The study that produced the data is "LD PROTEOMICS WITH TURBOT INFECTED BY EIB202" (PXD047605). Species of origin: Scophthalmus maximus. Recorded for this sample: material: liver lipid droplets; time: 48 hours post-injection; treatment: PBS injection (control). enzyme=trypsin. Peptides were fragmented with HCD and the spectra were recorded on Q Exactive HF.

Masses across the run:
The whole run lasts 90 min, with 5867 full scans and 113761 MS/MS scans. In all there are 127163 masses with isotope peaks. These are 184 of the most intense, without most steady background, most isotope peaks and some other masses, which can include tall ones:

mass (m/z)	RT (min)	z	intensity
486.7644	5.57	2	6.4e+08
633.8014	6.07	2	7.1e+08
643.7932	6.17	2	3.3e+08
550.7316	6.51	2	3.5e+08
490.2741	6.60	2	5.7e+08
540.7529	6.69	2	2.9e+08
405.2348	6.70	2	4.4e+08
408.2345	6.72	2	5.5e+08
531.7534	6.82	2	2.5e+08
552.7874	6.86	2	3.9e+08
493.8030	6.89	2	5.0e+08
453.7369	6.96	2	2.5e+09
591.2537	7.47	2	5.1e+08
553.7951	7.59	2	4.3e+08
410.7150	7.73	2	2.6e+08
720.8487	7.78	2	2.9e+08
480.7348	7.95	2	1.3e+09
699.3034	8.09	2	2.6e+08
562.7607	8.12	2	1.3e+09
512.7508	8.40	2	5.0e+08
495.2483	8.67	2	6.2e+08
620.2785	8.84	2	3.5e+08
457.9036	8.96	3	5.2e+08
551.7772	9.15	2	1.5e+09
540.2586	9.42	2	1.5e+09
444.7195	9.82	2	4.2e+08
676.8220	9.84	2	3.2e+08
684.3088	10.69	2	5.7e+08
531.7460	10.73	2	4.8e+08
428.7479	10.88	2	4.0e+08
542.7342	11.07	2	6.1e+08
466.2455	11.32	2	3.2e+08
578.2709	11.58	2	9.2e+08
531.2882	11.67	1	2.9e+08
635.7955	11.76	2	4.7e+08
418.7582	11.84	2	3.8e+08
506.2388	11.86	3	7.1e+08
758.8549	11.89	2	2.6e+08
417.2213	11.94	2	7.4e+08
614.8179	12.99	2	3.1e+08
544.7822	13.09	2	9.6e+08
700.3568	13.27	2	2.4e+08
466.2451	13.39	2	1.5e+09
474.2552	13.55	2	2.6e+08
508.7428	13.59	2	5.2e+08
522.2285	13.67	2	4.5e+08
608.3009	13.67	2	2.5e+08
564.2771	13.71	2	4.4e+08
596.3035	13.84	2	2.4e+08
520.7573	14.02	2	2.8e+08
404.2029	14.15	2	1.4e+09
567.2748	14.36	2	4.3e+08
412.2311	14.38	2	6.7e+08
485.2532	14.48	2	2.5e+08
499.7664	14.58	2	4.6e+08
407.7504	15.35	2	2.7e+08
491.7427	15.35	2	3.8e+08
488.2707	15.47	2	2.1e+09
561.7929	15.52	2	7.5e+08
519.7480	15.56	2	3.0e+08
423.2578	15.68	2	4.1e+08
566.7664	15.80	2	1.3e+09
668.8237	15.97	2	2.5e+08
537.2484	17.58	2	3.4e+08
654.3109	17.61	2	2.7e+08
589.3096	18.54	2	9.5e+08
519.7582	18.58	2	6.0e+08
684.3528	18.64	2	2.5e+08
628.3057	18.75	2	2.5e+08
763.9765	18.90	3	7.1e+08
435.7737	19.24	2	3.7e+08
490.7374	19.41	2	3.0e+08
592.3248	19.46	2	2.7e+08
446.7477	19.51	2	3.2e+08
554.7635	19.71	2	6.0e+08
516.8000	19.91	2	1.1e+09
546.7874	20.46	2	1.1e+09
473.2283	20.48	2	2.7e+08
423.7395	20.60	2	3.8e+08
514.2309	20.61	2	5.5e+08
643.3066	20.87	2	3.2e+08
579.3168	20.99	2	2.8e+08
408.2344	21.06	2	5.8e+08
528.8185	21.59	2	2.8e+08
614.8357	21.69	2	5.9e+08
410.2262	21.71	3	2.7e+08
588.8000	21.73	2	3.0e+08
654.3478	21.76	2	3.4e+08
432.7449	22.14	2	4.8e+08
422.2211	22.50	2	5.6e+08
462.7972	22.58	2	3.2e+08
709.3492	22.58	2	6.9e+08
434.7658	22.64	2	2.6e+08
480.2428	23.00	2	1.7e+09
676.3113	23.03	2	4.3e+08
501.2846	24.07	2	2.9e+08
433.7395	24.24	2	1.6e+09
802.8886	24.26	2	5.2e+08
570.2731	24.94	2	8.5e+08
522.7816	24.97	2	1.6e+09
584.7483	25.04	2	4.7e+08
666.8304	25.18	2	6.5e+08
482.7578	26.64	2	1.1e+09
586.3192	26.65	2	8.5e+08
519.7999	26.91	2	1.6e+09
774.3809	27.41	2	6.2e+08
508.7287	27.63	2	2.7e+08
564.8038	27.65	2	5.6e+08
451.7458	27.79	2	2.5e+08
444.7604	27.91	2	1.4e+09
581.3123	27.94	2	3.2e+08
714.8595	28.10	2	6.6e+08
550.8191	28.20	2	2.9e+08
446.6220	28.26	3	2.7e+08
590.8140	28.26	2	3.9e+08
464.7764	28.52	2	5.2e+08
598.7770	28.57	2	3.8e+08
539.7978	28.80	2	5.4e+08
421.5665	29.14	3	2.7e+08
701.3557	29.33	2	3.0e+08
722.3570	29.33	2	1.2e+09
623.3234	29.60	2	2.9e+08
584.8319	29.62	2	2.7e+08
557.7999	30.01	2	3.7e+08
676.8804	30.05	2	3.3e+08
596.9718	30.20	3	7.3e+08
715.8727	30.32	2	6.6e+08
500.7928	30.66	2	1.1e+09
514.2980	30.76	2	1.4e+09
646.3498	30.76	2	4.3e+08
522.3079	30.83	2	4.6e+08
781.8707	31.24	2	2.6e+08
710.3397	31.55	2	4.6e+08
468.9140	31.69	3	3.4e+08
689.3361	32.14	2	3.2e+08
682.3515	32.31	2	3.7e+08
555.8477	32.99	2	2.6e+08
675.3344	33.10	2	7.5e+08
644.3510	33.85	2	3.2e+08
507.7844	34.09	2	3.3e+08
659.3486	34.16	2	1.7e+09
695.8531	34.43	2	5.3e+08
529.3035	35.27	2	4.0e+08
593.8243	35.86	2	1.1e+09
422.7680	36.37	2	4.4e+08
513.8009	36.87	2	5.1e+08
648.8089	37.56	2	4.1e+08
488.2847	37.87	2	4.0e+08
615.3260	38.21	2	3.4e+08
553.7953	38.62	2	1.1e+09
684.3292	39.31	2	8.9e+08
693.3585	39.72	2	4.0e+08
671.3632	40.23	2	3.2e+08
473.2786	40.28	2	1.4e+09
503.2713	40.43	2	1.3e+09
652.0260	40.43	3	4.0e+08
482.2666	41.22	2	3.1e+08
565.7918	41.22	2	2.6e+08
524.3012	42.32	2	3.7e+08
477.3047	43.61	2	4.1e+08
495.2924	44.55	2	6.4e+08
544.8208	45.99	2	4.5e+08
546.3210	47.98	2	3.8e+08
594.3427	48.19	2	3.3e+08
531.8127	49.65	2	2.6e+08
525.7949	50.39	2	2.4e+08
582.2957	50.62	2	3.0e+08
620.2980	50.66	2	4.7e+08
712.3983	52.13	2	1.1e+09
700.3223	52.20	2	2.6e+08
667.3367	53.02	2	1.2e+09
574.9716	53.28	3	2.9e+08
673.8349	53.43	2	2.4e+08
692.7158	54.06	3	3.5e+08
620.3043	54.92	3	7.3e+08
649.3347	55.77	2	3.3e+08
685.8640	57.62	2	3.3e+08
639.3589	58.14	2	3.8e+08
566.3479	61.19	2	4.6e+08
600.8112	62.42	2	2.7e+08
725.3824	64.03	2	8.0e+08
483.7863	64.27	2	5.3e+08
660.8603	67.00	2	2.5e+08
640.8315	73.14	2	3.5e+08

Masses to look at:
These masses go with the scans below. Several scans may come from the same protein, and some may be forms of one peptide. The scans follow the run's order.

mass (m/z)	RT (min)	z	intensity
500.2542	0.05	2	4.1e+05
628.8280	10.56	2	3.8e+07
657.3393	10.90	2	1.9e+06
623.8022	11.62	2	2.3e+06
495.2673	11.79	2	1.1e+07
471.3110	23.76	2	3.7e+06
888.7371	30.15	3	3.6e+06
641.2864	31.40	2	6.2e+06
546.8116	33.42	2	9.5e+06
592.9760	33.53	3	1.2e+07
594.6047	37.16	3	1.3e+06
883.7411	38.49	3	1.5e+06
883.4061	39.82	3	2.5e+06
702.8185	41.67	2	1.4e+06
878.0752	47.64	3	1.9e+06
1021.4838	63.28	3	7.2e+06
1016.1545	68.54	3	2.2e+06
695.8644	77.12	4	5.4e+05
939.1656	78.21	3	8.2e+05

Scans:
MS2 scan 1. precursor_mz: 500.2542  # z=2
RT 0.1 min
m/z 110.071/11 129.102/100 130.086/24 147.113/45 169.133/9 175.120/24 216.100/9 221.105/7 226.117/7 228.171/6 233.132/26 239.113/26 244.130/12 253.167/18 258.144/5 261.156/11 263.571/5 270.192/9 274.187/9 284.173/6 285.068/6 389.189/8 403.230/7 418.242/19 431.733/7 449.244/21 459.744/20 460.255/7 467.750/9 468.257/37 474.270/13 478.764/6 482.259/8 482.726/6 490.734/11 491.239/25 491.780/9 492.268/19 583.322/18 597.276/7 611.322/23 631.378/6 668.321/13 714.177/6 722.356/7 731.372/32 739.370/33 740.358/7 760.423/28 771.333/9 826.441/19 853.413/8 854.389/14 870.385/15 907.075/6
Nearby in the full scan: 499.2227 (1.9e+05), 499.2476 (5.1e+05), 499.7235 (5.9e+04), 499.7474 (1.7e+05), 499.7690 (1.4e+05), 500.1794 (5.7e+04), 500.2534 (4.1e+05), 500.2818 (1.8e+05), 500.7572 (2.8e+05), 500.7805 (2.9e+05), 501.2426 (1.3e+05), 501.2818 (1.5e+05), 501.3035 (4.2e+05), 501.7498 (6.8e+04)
Annotation:
110.071  imm(H)
129.102  y1-H2O
130.086  y1-NH3
147.113  y1
233.132  a2
244.130  y2-NH3
261.156  y2
389.189  b3
403.230  y4
468.257  p-CH4SO²⁺
474.270  y5
597.276  b5
611.322  y6
668.321  b6
722.356  y7-NH3
739.370  b7
853.413  b8
Possible identities: {"M[Oxidation]LQHAAANK": "99%"}

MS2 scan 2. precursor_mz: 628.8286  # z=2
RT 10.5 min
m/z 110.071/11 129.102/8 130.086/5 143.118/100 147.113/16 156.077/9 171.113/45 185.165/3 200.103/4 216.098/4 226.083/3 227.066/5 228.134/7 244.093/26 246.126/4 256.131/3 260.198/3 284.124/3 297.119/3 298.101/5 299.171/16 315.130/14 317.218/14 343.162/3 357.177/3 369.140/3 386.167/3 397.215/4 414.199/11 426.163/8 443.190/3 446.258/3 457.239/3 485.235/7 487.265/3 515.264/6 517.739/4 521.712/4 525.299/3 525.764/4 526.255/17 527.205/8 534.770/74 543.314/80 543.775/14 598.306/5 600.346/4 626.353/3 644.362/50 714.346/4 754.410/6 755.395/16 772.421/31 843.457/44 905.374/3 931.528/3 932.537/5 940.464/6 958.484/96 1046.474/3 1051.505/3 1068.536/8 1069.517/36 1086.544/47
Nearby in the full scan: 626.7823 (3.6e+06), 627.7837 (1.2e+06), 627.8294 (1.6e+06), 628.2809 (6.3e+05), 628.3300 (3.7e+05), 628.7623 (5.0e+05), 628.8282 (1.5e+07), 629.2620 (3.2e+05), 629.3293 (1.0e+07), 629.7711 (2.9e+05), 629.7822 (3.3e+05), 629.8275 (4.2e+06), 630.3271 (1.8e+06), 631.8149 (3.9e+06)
Annotation:
129.102  y1-H2O
130.086  y1-NH3
143.118  a2
147.113  y1
171.113  b2
200.103  internal AQ
216.098  internal QD-CO
228.134  internal VQ
244.093  internal QD
260.198  y2
284.124  internal PEG
299.171  b3
315.130  internal QDA
317.218  y3
343.162  internal VQD
414.199  b4
443.190  internal QDAQ
446.258  y4
457.239  a5
485.235  b5
525.299  y5-H2O
534.770  y10-H2O²⁺
543.314  y5
543.775  y10²⁺
626.353  y6-H2O
644.362  y6
714.346  b7
754.410  y7-H2O
755.395  y7-NH3
772.421  y7
843.457  y8
958.484  y9
1068.536  y10-H2O
1069.517  y10-NH3
1086.544  y10
Possible identities: {"AVQDAQTPEGLK": "99%"}

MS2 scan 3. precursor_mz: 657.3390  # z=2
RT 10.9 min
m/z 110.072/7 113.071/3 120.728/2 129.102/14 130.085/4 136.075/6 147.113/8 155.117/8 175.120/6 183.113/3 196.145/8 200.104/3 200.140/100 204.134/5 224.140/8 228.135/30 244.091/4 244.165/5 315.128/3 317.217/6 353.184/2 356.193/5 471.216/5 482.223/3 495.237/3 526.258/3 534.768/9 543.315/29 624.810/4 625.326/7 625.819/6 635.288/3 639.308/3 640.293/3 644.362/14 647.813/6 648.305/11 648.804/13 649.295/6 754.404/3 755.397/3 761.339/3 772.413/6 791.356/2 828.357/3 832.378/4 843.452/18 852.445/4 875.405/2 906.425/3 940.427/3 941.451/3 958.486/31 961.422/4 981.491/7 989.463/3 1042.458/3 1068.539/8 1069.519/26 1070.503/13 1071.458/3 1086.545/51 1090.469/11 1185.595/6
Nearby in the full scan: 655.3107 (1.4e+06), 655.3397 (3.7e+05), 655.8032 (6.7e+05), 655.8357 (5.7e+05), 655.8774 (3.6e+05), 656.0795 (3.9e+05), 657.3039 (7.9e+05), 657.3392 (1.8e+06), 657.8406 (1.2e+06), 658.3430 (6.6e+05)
Compared with scan 2, this peptide measures about 57.02 Da heavier. Shared peaks include that scan's y1, y3, y5, y6, y7, y8, y9 and y10. Moved by the same mass: scan 2's b2 to 228.135, b3 to 356.193, b4 to 471.216.
Annotation:
129.102  y1-H2O
130.085  y1-NH3
147.113  y1
200.104  internal AQ
200.140  a2
228.135  b2
244.091  internal QD
315.128  internal QDA
317.217  y3
356.193  b3
471.216  b4
534.768  y10-H2O²⁺
543.315  y5
644.362  y6
754.404  y7-H2O
755.397  y7-NH3
772.413  y7
843.452  y8
941.451  y9-NH3
958.486  y9
1068.539  y10-H2O
1069.519  y10-NH3
1086.545  y10
1185.595  y11
Possible identities: {"[Carbamidomethyl]-AVQDAQTPEGLK": "75%"}

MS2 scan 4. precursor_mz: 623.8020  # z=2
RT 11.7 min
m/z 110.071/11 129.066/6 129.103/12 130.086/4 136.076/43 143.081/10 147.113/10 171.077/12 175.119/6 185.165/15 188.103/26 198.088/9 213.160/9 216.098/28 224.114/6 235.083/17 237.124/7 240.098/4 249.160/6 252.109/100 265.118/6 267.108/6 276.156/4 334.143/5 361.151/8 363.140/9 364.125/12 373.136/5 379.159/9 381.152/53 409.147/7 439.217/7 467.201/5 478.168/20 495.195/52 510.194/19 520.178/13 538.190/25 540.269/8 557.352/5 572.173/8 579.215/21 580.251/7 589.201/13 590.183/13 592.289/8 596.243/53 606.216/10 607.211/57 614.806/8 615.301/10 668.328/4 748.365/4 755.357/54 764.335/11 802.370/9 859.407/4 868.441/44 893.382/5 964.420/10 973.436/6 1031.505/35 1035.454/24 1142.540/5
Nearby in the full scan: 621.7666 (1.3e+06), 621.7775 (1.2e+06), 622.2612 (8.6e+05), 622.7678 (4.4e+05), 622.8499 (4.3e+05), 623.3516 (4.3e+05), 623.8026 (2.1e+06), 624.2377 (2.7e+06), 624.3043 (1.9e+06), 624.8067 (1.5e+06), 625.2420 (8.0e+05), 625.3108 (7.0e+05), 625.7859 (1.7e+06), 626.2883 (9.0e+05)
Annotation:
129.103  y1-H2O
130.086  y1-NH3
136.076  imm(Y)
147.113  y1
188.103  a2
198.088  b2-H2O
216.098  b2
276.156  y2
361.151  b3-H2O
379.159  b3
439.217  y3
540.269  y4
668.328  y5
755.357  y6
868.441  y7
1031.505  y8
Possible identities: {"NTYISQTYEK": "99%"}

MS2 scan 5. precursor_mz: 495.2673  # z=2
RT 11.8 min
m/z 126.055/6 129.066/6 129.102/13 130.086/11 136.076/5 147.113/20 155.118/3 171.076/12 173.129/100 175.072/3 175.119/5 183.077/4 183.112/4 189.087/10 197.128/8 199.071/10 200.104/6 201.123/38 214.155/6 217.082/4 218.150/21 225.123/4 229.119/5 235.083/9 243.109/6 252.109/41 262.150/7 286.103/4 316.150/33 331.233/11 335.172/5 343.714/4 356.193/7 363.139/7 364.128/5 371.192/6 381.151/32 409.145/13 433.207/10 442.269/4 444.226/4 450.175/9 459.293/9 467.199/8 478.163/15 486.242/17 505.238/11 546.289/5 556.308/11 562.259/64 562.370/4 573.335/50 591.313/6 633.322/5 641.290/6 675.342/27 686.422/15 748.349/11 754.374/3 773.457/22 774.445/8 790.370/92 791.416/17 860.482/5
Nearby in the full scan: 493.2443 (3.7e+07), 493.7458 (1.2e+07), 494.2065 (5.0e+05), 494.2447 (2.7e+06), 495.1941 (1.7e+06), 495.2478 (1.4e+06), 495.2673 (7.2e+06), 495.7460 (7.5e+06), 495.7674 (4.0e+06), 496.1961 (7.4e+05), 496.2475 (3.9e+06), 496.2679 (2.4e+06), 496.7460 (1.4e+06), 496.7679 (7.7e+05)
Annotation:
129.102  y1-H2O
130.086  y1-NH3
147.113  y1
189.087  a2
199.071  b2-H2O
201.123  y2-NH3
217.082  b2
218.150  y2
286.103  b3-H2O
331.233  y3
343.714  y6²⁺
356.193  internal LNQ
442.269  y4-NH3
459.293  y4
556.308  y5-NH3
573.335  y5
641.290  b6-H2O
686.422  y6
754.374  b7-H2O
773.457  y7
860.482  y8
Possible identities: {"ESSLNQLAK": "99%"}
Another precursor seems to contribute: SIDLGGGESR/2 at m/z 495.75, with y1 175.119, y2 262.150, b3 316.150, y5 505.238, y6 562.259, y7 675.342, y8 790.370

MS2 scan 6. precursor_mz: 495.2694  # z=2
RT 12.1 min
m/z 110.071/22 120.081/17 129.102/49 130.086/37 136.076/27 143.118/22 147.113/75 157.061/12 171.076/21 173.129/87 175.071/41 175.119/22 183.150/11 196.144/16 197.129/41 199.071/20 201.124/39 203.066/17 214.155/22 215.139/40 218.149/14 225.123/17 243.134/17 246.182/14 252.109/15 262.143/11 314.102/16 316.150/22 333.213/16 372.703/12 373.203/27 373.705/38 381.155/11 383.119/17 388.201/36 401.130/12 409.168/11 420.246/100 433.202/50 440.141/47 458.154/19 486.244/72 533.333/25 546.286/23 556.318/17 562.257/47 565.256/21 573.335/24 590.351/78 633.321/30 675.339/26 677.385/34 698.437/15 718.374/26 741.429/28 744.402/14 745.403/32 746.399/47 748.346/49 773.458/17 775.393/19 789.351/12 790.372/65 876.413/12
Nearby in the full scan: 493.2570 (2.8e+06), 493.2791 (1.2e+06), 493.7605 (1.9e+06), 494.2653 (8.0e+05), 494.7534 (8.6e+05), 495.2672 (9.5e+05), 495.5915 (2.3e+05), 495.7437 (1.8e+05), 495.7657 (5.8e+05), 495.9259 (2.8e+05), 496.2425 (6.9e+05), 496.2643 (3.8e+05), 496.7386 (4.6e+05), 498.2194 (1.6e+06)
The same precursor as scan 5 and at about the same time. The peaks in common include scan 5's y1, y2, y5 and y7.
Annotation:
129.102  y1-H2O
130.086  y1-NH3
147.113  y1
199.071  b2-H2O
201.124  y2-NH3
218.149  y2
556.318  y5-NH3
573.335  y5
773.458  y7
Possible identities: {"ESSLNQLAK": "90%"}
Another precursor seems to contribute: SIDLGGGESR/2 at m/z 495.75, with y1 175.119, b3 316.150, y6 562.257, y7 675.339, y8 790.372

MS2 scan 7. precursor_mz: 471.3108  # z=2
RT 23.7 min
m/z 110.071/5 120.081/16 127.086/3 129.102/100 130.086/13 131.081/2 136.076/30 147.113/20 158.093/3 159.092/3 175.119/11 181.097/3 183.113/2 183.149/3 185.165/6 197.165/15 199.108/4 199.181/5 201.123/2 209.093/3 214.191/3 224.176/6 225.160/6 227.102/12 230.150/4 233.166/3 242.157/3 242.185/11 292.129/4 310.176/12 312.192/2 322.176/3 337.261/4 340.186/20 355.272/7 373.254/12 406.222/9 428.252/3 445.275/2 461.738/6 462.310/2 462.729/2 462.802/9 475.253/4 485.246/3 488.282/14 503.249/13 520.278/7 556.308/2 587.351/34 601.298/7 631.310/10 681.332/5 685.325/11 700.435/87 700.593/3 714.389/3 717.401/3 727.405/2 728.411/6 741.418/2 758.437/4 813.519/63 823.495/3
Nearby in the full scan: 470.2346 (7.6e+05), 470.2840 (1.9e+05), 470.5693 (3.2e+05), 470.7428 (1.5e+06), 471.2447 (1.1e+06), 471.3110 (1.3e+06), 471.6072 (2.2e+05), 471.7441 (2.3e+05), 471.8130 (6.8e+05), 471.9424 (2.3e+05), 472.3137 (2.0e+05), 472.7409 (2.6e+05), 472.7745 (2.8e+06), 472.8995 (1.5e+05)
Annotation:
158.093  y1-NH3
175.119  y1
214.191  a2
224.176  b2-H2O
225.160  b2-NH3
242.185  b2
337.261  b3-H2O
355.272  b3
373.254  y3
462.310  p-H2O²⁺
462.802  p-NH3²⁺
488.282  y4
587.351  y5
700.435  y6
813.519  y7
Possible identities: {"KLIVDVVR": "99%"}

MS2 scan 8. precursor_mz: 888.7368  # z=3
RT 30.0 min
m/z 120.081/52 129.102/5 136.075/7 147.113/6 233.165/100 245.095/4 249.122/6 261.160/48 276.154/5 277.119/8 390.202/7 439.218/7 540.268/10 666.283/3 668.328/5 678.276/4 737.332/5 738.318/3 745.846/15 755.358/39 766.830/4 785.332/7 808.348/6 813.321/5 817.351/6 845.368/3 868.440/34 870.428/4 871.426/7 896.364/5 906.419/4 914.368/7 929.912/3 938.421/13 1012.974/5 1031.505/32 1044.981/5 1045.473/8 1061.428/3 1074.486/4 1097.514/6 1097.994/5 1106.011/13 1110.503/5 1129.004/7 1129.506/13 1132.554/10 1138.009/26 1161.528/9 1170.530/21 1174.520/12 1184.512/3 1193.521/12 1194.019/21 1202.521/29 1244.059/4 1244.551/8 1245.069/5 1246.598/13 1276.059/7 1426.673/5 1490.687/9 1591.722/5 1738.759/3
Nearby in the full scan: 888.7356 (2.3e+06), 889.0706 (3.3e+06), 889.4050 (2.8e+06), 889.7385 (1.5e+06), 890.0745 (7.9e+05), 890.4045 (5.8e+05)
Compared with scan 4, this peptide measures about 1417.60 Da heavier. Recurring here: scan 4's y1, y2, y3, y4, y5, y6, y7 and y8.
Annotation:
120.081  imm(F)
129.102  y1-H2O
136.075  imm(Y)
147.113  y1
233.165  a2
245.095  internal PM[Oxidation]
249.122  internal FE-CO
261.160  b2
276.154  y2
277.119  internal FE
390.202  b3
439.218  y3
540.268  y4
668.328  y5
745.846  y12²⁺
755.358  y6
766.830  b13²⁺
808.348  b14-H2O²⁺
817.351  b14²⁺
868.440  y7
906.419  y15-CH4SO²⁺
929.912  y15-NH3²⁺
938.421  y15²⁺
1012.974  y17-CH4SO²⁺
1031.505  y8
1044.981  y17²⁺
1106.011  y19-CH4SO²⁺
1129.004  y19-H2O²⁺
1129.506  y19-NH3²⁺
1132.554  y9
1138.009  y19²⁺
1170.530  y20-CH4SO²⁺
1174.520  b10
1193.521  y20-H2O²⁺
1194.019  y20-NH3²⁺
1202.521  y20²⁺
1244.059  y21-CH4SO²⁺
1244.551  y21-CH4SO²⁺ iso1
1246.598  y10
1276.059  y21²⁺
1490.687  y12
1591.722  y13
1738.759  y14
Possible identities: {"LFEGENVHM[Oxidation]TPM[Oxidation]NTYISQTYEK": "99%"}

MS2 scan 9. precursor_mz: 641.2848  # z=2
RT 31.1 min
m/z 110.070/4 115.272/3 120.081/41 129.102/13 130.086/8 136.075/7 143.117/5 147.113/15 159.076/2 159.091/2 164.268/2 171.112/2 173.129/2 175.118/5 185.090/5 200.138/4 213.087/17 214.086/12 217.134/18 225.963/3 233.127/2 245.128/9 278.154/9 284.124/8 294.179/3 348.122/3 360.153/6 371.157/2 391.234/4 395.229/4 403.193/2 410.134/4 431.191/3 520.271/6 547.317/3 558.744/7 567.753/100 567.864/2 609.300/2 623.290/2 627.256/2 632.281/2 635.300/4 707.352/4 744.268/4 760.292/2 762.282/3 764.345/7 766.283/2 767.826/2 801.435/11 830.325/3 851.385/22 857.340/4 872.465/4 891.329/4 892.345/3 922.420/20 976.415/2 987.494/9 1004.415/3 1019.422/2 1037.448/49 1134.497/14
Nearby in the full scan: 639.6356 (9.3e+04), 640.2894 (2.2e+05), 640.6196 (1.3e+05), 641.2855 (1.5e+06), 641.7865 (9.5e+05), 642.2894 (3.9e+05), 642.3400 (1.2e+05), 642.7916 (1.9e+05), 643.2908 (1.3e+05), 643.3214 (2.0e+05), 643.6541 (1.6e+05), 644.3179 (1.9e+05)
Annotation:
120.081  imm(F)
129.102  y1-H2O
130.086  y1-NH3
147.113  y1
159.076  internal AS
185.090  internal PD-CO
213.087  internal PD
217.134  a2
245.128  b2
278.154  y2
284.124  internal PDA
360.153  b3
371.157  internal PDAS
391.234  y3
403.193  a4
431.191  b4
520.271  y4
558.744  y10-H2O²⁺
567.753  y10²⁺
632.281  p-H2O²⁺
635.300  y5
762.282  b7
764.345  y6
851.385  y7
891.329  b8
922.420  y8
1004.415  b9
1019.422  y9-H2O
1037.448  y9
1134.497  y10
Possible identities: {"FPDASEDELMK": "99%"}

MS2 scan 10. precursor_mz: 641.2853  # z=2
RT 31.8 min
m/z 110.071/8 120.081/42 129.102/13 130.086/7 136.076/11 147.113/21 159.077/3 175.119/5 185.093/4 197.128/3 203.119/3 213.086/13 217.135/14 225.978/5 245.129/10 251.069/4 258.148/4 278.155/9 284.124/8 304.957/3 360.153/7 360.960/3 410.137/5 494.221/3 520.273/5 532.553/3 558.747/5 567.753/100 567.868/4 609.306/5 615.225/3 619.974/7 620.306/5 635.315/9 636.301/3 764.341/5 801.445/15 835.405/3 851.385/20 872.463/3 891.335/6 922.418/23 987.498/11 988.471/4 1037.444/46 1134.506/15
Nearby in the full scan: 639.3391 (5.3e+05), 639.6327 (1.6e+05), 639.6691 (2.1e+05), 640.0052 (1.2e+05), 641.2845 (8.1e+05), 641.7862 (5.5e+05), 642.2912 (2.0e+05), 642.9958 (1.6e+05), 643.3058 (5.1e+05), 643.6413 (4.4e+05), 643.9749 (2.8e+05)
Same precursor as scan 9. Recurring here: that scan's y4, y5, y6, y7, y8, y9, y10 and y10²⁺.
Annotation:
120.081  imm(F)
129.102  y1-H2O
130.086  y1-NH3
147.113  y1
159.077  internal AS
185.093  internal PD-CO
213.086  internal PD
217.135  a2
245.129  b2
278.155  y2
284.124  internal PDA
360.153  b3
520.273  y4
558.747  y10-H2O²⁺
567.753  y10²⁺
615.225  internal PDASED
635.315  y5
764.341  y6
851.385  y7
891.335  b8
922.418  y8
1037.444  y9
1134.506  y10
Possible identities: {"FPDASEDELMK": "99%"}

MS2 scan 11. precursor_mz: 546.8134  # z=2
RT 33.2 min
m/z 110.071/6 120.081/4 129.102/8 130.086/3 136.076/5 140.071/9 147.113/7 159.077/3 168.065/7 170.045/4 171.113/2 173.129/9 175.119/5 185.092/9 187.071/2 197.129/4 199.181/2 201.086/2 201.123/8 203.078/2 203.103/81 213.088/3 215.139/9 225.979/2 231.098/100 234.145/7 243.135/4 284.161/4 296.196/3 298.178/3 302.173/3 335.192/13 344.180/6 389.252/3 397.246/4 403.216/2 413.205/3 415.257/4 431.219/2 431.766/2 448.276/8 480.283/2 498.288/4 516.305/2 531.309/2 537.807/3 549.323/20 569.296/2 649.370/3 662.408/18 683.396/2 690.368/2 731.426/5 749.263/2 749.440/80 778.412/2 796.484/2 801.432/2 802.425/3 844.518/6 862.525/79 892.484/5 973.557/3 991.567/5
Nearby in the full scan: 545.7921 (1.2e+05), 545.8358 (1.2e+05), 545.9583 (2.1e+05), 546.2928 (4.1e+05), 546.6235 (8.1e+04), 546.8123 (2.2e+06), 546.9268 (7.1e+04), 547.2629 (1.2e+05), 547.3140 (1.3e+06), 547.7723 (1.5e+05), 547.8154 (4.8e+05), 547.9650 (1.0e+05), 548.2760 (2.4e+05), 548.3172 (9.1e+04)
Annotation:
129.102  y1-H2O
130.086  y1-NH3
147.113  y1
173.129  internal IS-CO
197.129  internal LT-H2O
201.123  internal IS
203.103  a2
213.088  b2-H2O
215.139  internal LT
231.098  b2
234.145  y2
243.135  internal EI
284.161  internal SLT-H2O
302.173  internal SLT
335.192  y3
344.180  b3
403.216  internal TLTS
413.205  b4-H2O
415.257  internal ISLT
431.766  y8²⁺
448.276  y4
531.309  y5-H2O
537.807  p-H2O²⁺
549.323  y5
662.408  y6
731.426  y7-H2O
749.440  y7
844.518  y8-H2O
862.525  y8
973.557  y9-H2O
991.567  y9
Possible identities: {"TEISLTLTSK": "99%"}

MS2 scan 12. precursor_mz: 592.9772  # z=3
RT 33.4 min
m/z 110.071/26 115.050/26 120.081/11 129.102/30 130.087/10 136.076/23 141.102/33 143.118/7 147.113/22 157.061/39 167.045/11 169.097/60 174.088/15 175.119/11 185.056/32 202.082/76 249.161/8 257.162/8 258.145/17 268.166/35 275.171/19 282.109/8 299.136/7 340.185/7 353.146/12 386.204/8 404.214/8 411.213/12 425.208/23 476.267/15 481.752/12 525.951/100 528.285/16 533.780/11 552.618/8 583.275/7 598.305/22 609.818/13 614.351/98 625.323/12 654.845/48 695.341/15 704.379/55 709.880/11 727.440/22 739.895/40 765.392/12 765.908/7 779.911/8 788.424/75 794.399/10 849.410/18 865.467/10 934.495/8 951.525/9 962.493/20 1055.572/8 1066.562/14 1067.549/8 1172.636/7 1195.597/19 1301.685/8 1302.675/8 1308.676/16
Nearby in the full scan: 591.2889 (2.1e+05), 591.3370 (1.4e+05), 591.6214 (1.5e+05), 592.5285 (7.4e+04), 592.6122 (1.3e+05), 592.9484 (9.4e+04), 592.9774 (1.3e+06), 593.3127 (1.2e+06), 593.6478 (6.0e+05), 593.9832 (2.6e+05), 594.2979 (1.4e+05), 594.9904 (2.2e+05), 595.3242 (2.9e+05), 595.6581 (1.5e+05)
Annotation:
110.071  imm(H)
129.102  y1-H2O
130.087  y1-NH3
141.102  internal PA-CO
147.113  y1
169.097  internal PA
174.088  a2
185.056  b2-NH3
202.082  b2
257.162  y2-H2O
258.145  y2-NH3
268.166  internal PAV
275.171  y2
282.109  b3-NH3
299.136  b3
340.185  internal PLE
353.146  b4-NH3
386.204  y3-H2O
404.214  y3
476.267  y8²⁺
525.951  y14³⁺
533.780  y9²⁺
598.305  y10²⁺
614.351  y5
625.323  internal PAVLED
654.845  y11²⁺
704.379  y12²⁺
727.440  y6
739.895  y13²⁺
779.911  y14-NH3²⁺
788.424  y14²⁺
934.495  y8-NH3
951.525  y8
1066.562  y9
1195.597  y10
1308.676  y11
Possible identities: {"SNPAVLEDSHLPLEQK": "99%"}

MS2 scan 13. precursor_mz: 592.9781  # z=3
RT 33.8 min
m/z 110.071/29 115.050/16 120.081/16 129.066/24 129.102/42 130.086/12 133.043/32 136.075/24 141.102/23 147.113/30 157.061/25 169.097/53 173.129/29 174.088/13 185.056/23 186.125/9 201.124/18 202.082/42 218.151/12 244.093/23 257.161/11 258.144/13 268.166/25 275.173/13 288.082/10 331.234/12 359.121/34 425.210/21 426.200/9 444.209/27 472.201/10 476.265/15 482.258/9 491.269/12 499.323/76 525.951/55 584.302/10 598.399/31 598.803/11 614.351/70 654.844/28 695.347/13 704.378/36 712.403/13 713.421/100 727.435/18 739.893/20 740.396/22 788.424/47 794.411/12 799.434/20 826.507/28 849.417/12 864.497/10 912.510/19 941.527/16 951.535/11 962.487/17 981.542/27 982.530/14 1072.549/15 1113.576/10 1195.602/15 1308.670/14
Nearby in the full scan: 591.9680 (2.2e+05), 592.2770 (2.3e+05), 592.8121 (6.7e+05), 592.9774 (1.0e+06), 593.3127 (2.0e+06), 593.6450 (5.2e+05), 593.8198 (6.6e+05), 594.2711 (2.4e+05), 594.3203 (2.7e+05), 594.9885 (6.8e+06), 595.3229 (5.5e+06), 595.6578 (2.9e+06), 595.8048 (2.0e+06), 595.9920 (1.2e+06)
The same precursor as scan 12 and at about the same time. The peaks in common include scan 12's y8²⁺, y10, y11, y11²⁺, y12²⁺, y13²⁺, y14²⁺ and y14³⁺.
Annotation:
110.071  imm(H)
129.102  y1-H2O
130.086  y1-NH3
147.113  y1
174.088  a2
185.056  b2-NH3
202.082  b2
257.161  y2-H2O
258.144  y2-NH3
268.166  internal PAV
275.173  y2
476.265  y8²⁺
525.951  y14³⁺
614.351  y5
654.844  y11²⁺
704.378  y12²⁺
727.435  y6
739.893  y13²⁺
740.396  y13²⁺ iso1
788.424  y14²⁺
864.497  y7
951.535  y8
1195.602  y10
1308.670  y11
Possible identities: {"SNPAVLEDSHLPLEQK": "99%"}

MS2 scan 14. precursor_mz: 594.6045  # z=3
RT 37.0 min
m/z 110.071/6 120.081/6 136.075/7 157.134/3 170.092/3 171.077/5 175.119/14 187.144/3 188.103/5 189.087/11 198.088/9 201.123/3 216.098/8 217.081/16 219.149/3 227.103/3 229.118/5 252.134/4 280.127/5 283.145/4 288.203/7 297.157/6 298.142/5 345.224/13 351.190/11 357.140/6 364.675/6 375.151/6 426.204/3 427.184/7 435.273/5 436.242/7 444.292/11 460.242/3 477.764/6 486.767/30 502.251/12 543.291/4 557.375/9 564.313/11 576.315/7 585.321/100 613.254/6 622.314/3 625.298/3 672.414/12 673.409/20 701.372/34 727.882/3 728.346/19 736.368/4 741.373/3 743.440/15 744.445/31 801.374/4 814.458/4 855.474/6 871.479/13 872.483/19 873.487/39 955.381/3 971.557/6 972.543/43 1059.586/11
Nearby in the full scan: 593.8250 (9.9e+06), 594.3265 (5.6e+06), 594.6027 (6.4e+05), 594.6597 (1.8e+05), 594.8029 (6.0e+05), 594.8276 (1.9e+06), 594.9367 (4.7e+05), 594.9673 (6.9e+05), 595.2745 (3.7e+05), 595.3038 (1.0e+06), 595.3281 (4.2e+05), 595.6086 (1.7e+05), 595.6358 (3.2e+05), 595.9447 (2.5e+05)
Annotation:
120.081  imm(F)
219.149  a2
364.675  y6²⁺
502.251  y4
728.346  y6
955.381  b8
Possible identities: {"VFFQSAC[Carbamidomethyl]DVPEPEEK": "60%"}
Another precursor seems to contribute: QSVEADIVGLR/2 at m/z 593.83, with y1 175.119, b2 216.098, y2 288.203, y3 345.224, y4 444.292, y5 557.375, y7 743.440, y8 872.483, y9 971.557

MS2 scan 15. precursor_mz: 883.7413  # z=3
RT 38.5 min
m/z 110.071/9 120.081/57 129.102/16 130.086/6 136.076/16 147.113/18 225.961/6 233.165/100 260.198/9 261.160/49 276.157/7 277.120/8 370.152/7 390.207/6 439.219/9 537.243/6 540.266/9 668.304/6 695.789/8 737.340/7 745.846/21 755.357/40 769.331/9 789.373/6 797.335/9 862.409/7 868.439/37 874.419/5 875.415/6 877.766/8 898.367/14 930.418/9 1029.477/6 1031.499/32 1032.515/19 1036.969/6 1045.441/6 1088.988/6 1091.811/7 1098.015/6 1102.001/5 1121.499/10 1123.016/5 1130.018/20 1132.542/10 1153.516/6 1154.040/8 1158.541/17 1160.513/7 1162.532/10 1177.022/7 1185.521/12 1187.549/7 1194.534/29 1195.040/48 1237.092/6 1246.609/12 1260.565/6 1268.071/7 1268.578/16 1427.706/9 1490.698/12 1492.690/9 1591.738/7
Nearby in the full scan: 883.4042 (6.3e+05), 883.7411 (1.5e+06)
Annotation:
110.071  imm(H)
120.081  imm(F)
129.102  y1-H2O
130.086  y1-NH3
136.076  imm(Y)
147.113  y1
233.165  a2
261.160  b2
276.157  y2
277.120  internal FE
370.152  internal HMT
390.207  b3
439.219  y3
540.266  y4
737.340  y6-H2O
745.846  y12²⁺
755.357  y6
789.373  b7
868.439  y7
930.418  y15²⁺
1031.499  y8
1036.969  y17²⁺
1098.015  y19-CH4SO²⁺
1121.499  y19-NH3²⁺
1130.018  y19²⁺
1132.542  y9
1158.541  b10
1162.532  y20-CH4SO²⁺
1185.521  y20-H2O²⁺
1194.534  y20²⁺
1195.040  y20²⁺ iso1
1246.609  y10
1268.071  y21²⁺
1268.578  y21²⁺ iso1
1490.698  y12
1591.738  y13
Possible identities: {"LFEGENVHMTPM[Oxidation]NTYISQTYEK selected as M+1": "95%"}

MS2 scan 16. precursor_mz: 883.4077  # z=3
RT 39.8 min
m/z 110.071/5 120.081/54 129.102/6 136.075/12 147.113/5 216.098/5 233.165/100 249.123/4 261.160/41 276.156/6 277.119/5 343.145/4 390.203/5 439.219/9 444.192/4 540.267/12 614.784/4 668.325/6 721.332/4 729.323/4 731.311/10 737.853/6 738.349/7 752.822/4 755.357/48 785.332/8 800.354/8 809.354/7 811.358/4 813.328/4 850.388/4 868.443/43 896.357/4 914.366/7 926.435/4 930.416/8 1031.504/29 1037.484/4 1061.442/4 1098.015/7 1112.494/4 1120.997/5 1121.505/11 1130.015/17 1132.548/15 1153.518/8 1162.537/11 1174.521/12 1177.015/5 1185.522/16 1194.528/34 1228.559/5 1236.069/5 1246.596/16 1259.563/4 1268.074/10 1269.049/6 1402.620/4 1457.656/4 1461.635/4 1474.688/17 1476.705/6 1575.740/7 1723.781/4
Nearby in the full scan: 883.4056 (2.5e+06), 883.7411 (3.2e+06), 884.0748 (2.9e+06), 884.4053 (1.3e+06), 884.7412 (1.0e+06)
Against scan 8, this peptide measures about 15.99 Da lighter. The peaks in common include scan 8's y3, y4, y5, y6, y7, y8, y9 and y10. Moved by the same mass, divided by the ion's charge: that scan's b14²⁺ to 809.354, y12 to 1474.688, y12²⁺ to 737.853, y13 to 1575.740, y15²⁺ to 930.416.
Annotation:
110.071  imm(H)
120.081  imm(F)
129.102  y1-H2O
136.075  imm(Y)
147.113  y1
216.098  internal NT
233.165  a2
249.123  internal FE-CO
261.160  b2
276.156  y2
277.119  internal FE
343.145  internal PMN
390.203  b3
439.219  y3
444.192  internal TPMN
540.267  y4
668.325  y5
737.853  y12²⁺
738.349  y12²⁺ iso1
755.357  y6
800.354  b14-H2O²⁺
809.354  b14²⁺
868.443  y7
926.435  b8
930.416  y15²⁺
1031.504  y8
1098.015  y19-CH4SO²⁺
1120.997  y19-H2O²⁺
1121.505  y19-H2O²⁺ iso1
1130.015  y19²⁺
1132.548  y9
1162.537  y20-CH4SO²⁺
1174.521  b10
1185.522  y20-H2O²⁺
1194.528  y20²⁺
1236.069  y21-CH4SO²⁺
1246.596  y10
1268.074  y21²⁺
1402.620  b12
1457.656  y12-NH3
1474.688  y12
1575.740  y13
Possible identities: {"LFEGENVHM[Oxidation]TPMNTYISQTYEK": "99%"}

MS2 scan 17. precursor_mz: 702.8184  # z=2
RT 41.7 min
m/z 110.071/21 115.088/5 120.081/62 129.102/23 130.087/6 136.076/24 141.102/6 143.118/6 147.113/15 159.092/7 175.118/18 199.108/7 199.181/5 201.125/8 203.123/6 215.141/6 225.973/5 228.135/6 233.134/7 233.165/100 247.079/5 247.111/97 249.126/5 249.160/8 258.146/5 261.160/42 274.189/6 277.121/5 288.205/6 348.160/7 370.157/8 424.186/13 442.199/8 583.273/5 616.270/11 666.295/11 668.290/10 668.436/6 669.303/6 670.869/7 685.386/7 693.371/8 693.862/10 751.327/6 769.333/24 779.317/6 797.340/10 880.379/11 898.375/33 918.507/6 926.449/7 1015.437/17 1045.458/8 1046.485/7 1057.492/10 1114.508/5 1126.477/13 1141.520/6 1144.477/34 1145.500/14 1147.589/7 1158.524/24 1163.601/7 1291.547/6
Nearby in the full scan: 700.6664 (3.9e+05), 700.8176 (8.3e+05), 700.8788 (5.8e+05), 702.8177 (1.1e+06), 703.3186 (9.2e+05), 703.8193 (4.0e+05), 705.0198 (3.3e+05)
Annotation:
110.071  imm(H)
120.081  imm(F)
199.108  internal TP
233.165  a2
247.111  y2
249.126  internal FE-CO
261.160  b2
277.121  internal FE
348.160  y3
370.157  internal HMT
926.449  b8
1015.437  y9
1057.492  b9
1126.477  y10-H2O
1144.477  y10
1158.524  b10
1291.547  y11
Possible identities: {"LFEGENVHMTPM": "99%"}

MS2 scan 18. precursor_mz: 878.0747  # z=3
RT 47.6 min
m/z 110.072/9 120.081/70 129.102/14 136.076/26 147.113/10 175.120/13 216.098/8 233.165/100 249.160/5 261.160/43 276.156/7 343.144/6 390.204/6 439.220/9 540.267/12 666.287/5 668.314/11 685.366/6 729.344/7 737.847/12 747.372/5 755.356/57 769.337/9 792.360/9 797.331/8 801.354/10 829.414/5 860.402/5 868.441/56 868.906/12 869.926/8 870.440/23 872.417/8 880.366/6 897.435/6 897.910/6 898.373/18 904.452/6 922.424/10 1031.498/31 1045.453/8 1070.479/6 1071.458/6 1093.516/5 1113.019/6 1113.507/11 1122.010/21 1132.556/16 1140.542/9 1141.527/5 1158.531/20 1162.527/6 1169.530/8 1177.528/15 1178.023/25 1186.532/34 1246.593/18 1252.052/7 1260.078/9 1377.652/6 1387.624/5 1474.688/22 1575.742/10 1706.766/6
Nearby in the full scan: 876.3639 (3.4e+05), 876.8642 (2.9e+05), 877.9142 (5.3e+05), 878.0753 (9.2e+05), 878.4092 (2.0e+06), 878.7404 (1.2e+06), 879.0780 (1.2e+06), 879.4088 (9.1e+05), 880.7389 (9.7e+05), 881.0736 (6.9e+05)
Compared with scan 16, the neutral mass is about 16.00 Da lighter. The peaks in common include scan 16's y6, y7, y8, y9, y10, y12, y12²⁺ and y13. Shifted by that mass, divided by the ion's charge: scan 16's b10 to 1158.531, b14²⁺ to 801.354, y15²⁺ to 922.424, y19²⁺ to 1122.010, y20²⁺ to 1186.532.
Annotation:
110.072  imm(H)
120.081  imm(F)
129.102  y1-H2O
136.076  imm(Y)
147.113  y1
216.098  internal NT
233.165  a2
261.160  b2
276.156  y2
343.144  internal PMN
390.204  b3
439.220  y3
540.267  y4
729.344  y12-NH3²⁺
737.847  y12²⁺
755.356  y6
792.360  b14-H2O²⁺
801.354  b14²⁺
868.441  y7
922.424  y15²⁺
1031.498  y8
1093.516  y18²⁺
1113.019  y19-H2O²⁺
1113.507  y19-NH3²⁺
1122.010  y19²⁺
1132.556  y9
1158.531  b10
1177.528  y20-H2O²⁺
1178.023  y20-NH3²⁺
1186.532  y20²⁺
1246.593  y10
1260.078  y21²⁺
1377.652  y11
1474.688  y12
1575.742  y13
1706.766  y14
Possible identities: {"LFEGENVHMTPMNTYISQTYEK": "99%"}

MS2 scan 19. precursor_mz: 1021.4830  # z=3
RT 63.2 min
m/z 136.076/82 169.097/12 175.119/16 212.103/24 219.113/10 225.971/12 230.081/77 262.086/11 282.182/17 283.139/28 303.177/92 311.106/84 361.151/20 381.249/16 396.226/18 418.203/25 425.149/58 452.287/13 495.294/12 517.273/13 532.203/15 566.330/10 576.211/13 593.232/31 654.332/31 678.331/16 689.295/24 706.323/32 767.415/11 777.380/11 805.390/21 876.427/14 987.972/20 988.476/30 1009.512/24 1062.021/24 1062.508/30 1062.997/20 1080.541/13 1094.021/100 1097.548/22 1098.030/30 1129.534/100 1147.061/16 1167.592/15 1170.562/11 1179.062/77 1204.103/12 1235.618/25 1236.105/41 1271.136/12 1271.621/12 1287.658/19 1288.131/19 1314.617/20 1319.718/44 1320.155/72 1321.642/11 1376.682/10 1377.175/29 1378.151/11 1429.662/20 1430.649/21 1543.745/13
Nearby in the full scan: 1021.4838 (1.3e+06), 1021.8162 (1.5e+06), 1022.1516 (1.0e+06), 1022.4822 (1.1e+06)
Annotation:
136.076  imm(Y)
169.097  internal PA
175.119  y1
212.103  internal NP
262.086  internal M[Oxidation]N
282.182  internal PAI
283.139  internal NPA
303.177  y2
311.106  b2
361.151  b3-CH4SO
381.249  internal PAIV
396.226  internal NPAI
418.203  y3
425.149  b3
452.287  internal PAIVA
517.273  y4
532.203  internal PDGFD
576.211  b5-NH3
593.232  b5
654.332  y5
678.331  a6
689.295  b6-NH3
706.323  b6
767.415  y6
805.390  b7
876.427  b8
987.972  y18²⁺
988.476  y18²⁺ iso1
1009.512  y9
1080.541  y10
1094.021  y20²⁺
1129.534  y21²⁺
1147.061  y22-CH4SO²⁺
1167.592  y11
1170.562  y22-NH3²⁺
1179.062  y22²⁺
1235.618  y23²⁺
1271.136  y24²⁺
1314.617  y12
1376.682  y26²⁺
1377.175  y26²⁺ iso1
1429.662  y13
Possible identities: {"YM[Oxidation]NPAIVAPDGFDIIDM[Oxidation]SAGGQLHVDQR": "99%"}

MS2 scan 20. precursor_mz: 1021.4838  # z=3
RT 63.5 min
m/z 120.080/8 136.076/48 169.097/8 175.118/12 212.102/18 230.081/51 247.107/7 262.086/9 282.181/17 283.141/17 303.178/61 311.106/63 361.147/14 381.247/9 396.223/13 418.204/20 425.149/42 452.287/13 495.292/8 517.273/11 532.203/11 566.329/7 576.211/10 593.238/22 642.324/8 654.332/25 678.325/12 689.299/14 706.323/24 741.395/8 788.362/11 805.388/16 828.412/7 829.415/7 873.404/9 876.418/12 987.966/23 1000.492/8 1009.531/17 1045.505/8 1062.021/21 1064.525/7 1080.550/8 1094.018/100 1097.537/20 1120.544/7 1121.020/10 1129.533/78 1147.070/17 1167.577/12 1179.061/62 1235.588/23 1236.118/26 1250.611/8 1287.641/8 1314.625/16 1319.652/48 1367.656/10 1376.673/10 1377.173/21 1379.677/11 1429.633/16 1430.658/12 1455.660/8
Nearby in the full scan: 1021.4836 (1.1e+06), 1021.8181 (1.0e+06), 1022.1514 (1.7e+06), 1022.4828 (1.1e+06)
Same precursor as scan 19 and at about the same time. Shared peaks include that scan's y11, y12, y13, y18²⁺, y20²⁺, y21²⁺, y22²⁺ and y26²⁺.
Annotation:
120.080  imm(F)
136.076  imm(Y)
169.097  internal PA
175.118  y1
212.102  internal NP
247.107  b2-CH4SO
262.086  internal M[Oxidation]N
282.181  internal PAI
283.141  internal NPA
303.178  y2
311.106  b2
361.147  b3-CH4SO
381.247  internal PAIV
396.223  internal NPAI
418.204  y3
425.149  b3
452.287  internal PAIVA
517.273  y4
532.203  internal PDGFD
576.211  b5-NH3
593.238  b5
642.324  b6-CH4SO
654.332  y5
678.325  a6
689.299  b6-NH3
706.323  b6
741.395  b7-CH4SO
788.362  b7-NH3
805.388  b7
828.412  y15²⁺
876.418  b8
987.966  y18²⁺
1009.531  y9
1080.550  y10
1094.018  y20²⁺
1097.537  y21-CH4SO²⁺
1121.020  y21-NH3²⁺
1129.533  y21²⁺
1147.070  y22-CH4SO²⁺
1167.577  y11
1179.061  y22²⁺
1235.588  y23²⁺
1314.625  y12
1319.652  y25²⁺
1367.656  y26-H2O²⁺
1376.673  y26²⁺
1377.173  y26²⁺ iso1
1429.633  y13
Possible identities: {"YM[Oxidation]NPAIVAPDGFDIIDM[Oxidation]SAGGQLHVDQR": "99%"}

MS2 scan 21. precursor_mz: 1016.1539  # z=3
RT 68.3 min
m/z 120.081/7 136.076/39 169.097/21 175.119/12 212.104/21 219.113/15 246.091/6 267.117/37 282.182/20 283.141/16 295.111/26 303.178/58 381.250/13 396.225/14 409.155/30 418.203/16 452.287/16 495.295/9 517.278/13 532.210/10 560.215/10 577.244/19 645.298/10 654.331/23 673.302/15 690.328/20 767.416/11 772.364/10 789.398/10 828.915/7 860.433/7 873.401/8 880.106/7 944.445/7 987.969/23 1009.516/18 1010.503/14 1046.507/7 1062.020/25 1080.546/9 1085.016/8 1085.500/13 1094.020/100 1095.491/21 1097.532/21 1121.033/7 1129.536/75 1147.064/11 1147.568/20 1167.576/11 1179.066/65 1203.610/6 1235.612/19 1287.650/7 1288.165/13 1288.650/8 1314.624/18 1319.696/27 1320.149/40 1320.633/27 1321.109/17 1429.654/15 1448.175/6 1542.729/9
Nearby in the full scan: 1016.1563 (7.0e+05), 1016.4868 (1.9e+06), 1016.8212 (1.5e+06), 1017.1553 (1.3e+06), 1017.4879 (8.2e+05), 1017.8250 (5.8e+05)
Against scan 19, the neutral mass is about 15.99 Da lighter. The peaks in common include that scan's y10, y11, y12, y13, y18²⁺, y20²⁺, y22²⁺ and y23²⁺. Shifted by that mass: that scan's b2 to 295.111, b3 to 409.155, b5 to 577.244, b6 to 690.328, b7 to 789.398.
Annotation:
120.081  imm(F)
136.076  imm(Y)
169.097  internal PA
175.119  y1
212.104  internal NP
246.091  internal MN
267.117  a2
282.182  internal PAI
283.141  internal NPA
295.111  b2
303.178  y2
381.250  internal PAIV
396.225  internal NPAI
409.155  b3
418.203  y3
452.287  internal PAIVA
517.278  y4
560.215  b5-NH3
577.244  b5
654.331  y5
673.302  b6-NH3
690.328  b6
767.416  y6
772.364  b7-NH3
789.398  b7
860.433  b8
880.106  y25³⁺
987.969  y18²⁺
1009.516  y9
1080.546  y10
1085.016  y20-H2O²⁺
1085.500  y20-NH3²⁺
1094.020  y20²⁺
1129.536  b11
1147.064  y22-CH4SO²⁺
1147.568  y22-CH4SO²⁺ iso1
1167.576  y11
1179.066  y22²⁺
1203.610  y23-CH4SO²⁺
1235.612  y23²⁺
1314.624  y12
1429.654  y13
1542.729  y14
Possible identities: {"YMNPAIVAPDGFDIIDM[Oxidation]SAGGQLHVDQR": "99%"}

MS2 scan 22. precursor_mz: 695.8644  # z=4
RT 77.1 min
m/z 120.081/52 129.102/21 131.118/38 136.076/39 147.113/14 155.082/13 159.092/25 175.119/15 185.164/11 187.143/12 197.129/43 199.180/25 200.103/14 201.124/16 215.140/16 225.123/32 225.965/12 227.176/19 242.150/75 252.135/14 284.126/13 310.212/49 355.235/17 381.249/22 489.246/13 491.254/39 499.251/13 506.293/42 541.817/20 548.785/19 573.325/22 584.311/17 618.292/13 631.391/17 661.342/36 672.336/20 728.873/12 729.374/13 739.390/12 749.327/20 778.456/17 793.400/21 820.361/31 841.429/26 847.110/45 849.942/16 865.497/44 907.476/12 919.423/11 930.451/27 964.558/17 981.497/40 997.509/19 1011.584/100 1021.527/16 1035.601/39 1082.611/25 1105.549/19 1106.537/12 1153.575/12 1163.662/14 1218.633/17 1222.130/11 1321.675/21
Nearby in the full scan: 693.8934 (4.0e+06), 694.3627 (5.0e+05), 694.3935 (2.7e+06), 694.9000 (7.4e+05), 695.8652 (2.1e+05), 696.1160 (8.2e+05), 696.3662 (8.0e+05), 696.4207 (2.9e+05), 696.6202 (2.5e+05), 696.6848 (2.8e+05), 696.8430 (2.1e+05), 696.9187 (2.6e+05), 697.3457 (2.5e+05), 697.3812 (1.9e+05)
Annotation:
129.102  y1-H2O
147.113  y1
225.123  b2-NH3
242.150  b2
284.126  internal PGE
491.254  y8²⁺
661.342  y12²⁺
739.390  b7
793.400  y14²⁺
841.429  y15-NH3²⁺
847.110  y23³⁺
849.942  y15²⁺
981.497  y8
1021.527  y18²⁺
1153.575  y10
1321.675  y12
Possible identities: {"IQPGETLTEILEIPATAPQELEHTK with a sodium ion in place of a proton (+21.982 Da) (unlocalised)": "40%"}

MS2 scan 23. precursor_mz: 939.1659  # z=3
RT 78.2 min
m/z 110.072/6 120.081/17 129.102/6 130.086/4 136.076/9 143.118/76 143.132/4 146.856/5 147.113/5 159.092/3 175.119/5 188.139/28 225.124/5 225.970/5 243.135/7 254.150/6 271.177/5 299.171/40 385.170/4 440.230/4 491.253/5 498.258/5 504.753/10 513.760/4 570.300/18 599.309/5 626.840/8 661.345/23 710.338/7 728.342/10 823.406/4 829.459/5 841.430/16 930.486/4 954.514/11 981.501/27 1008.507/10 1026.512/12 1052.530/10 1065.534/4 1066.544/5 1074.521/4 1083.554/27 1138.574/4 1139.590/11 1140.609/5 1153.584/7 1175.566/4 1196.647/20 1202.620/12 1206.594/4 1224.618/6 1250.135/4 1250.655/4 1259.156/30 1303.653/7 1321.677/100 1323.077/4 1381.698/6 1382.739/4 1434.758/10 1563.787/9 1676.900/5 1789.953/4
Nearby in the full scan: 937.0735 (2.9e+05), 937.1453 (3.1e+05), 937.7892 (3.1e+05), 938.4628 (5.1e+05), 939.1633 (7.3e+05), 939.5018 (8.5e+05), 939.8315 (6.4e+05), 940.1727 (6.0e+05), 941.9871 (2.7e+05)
Annotation:
110.072  imm(H)
129.102  y1-H2O
130.086  y1-NH3
143.118  a1
147.113  y1
225.124  internal EI-H2O
243.135  internal EI
271.177  a2
299.171  b2
385.170  internal PGET
491.253  y8²⁺
498.258  internal PGETL
661.345  y12²⁺
981.501  y8
1008.507  b9-H2O
1026.512  b9
1052.530  y9
1139.590  b10
1153.584  y10
1206.594  y11-H2O
1224.618  y11
1250.135  y23-H2O²⁺
1250.655  y23-NH3²⁺
1259.156  y23²⁺
1303.653  y12-H2O
1321.677  y12
1434.758  y13
1563.787  y14
1676.900  y15
1789.953  y16
Possible identities: {"[Carbamidomethyl]-IQPGETLTEILEIPATAPQELEHTK": "30%"}

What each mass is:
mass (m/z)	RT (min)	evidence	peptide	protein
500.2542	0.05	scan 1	M[Oxidation]LQHAAANK	Proteinase-activated receptor 1 (A0A2U9BTT9)
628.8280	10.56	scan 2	AVQDAQTPEGLK	Proteinase-activated receptor 1 (A0A2U9BTT9)
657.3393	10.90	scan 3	[Carbamidomethyl]-AVQDAQTPEGLK (uncertain)	Proteinase-activated receptor 1 (A0A2U9BTT9), if the peptide is right
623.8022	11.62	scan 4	NTYISQTYEK	Proteinase-activated receptor 1 (A0A2U9BTT9)
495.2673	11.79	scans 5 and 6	ESSLNQLAK	Proteinase-activated receptor 1 (A0A2U9BTT9)
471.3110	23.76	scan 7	KLIVDVVR	Proteinase-activated receptor 1 (A0A2U9BTT9)
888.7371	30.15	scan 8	LFEGENVHM[Oxidation]TPM[Oxidation]NTYISQTYEK	Proteinase-activated receptor 1 (A0A2U9BTT9)
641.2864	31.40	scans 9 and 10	FPDASEDELMK	Proteinase-activated receptor 1 (A0A2U9BTT9)
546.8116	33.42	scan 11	TEISLTLTSK	Proteinase-activated receptor 1 (A0A2U9BTT9)
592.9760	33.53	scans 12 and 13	SNPAVLEDSHLPLEQK	Proteinase-activated receptor 1 (A0A2U9BTT9)
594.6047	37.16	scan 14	VFFQSAC[Carbamidomethyl]DVPEPEEK (uncertain)	Proteinase-activated receptor 1 (A0A2U9BTT9), if the peptide is right
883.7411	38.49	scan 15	LFEGENVHMTPM[Oxidation]NTYISQTYEK selected as M+1	Proteinase-activated receptor 1 (A0A2U9BTT9)
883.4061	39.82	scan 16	LFEGENVHM[Oxidation]TPMNTYISQTYEK	Proteinase-activated receptor 1 (A0A2U9BTT9)
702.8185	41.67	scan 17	LFEGENVHMTPM	Proteinase-activated receptor 1 (A0A2U9BTT9)
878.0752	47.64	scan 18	LFEGENVHMTPMNTYISQTYEK	Proteinase-activated receptor 1 (A0A2U9BTT9)
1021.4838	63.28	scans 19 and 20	YM[Oxidation]NPAIVAPDGFDIIDM[Oxidation]SAGGQLHVDQR	Proteinase-activated receptor 1 (A0A2U9BTT9)
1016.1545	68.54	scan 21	YMNPAIVAPDGFDIIDM[Oxidation]SAGGQLHVDQR	Proteinase-activated receptor 1 (A0A2U9BTT9)
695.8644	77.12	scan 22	IQPGETLTEILEIPATAPQELEHTK and a sodium ion in place of a proton (+21.982 Da), position not fixed by the fragments (only a guess)	Proteinase-activated receptor 1 (A0A2U9BTT9), if the peptide is right
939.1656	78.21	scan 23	[Carbamidomethyl]-IQPGETLTEILEIPATAPQELEHTK (only a guess)	Proteinase-activated receptor 1 (A0A2U9BTT9), if the peptide is right

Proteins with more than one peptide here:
- Scans 1, 2, 4, 5, 6, 7, 8, 9, 10, 11, 12, 13, 15, 16, 17, 18, 19, 20 and 21: 11 peptides of Proteinase-activated receptor 1 (SMAX5B_011039, A0A2U9BTT9). These scans cover residues 1173-1183, 1193-1220, 1229-1259, 1352-1370, 1390-1397 and 1428-1455 of its 2052 residues. Scans 3, 14, 22 and 23 may belong here too.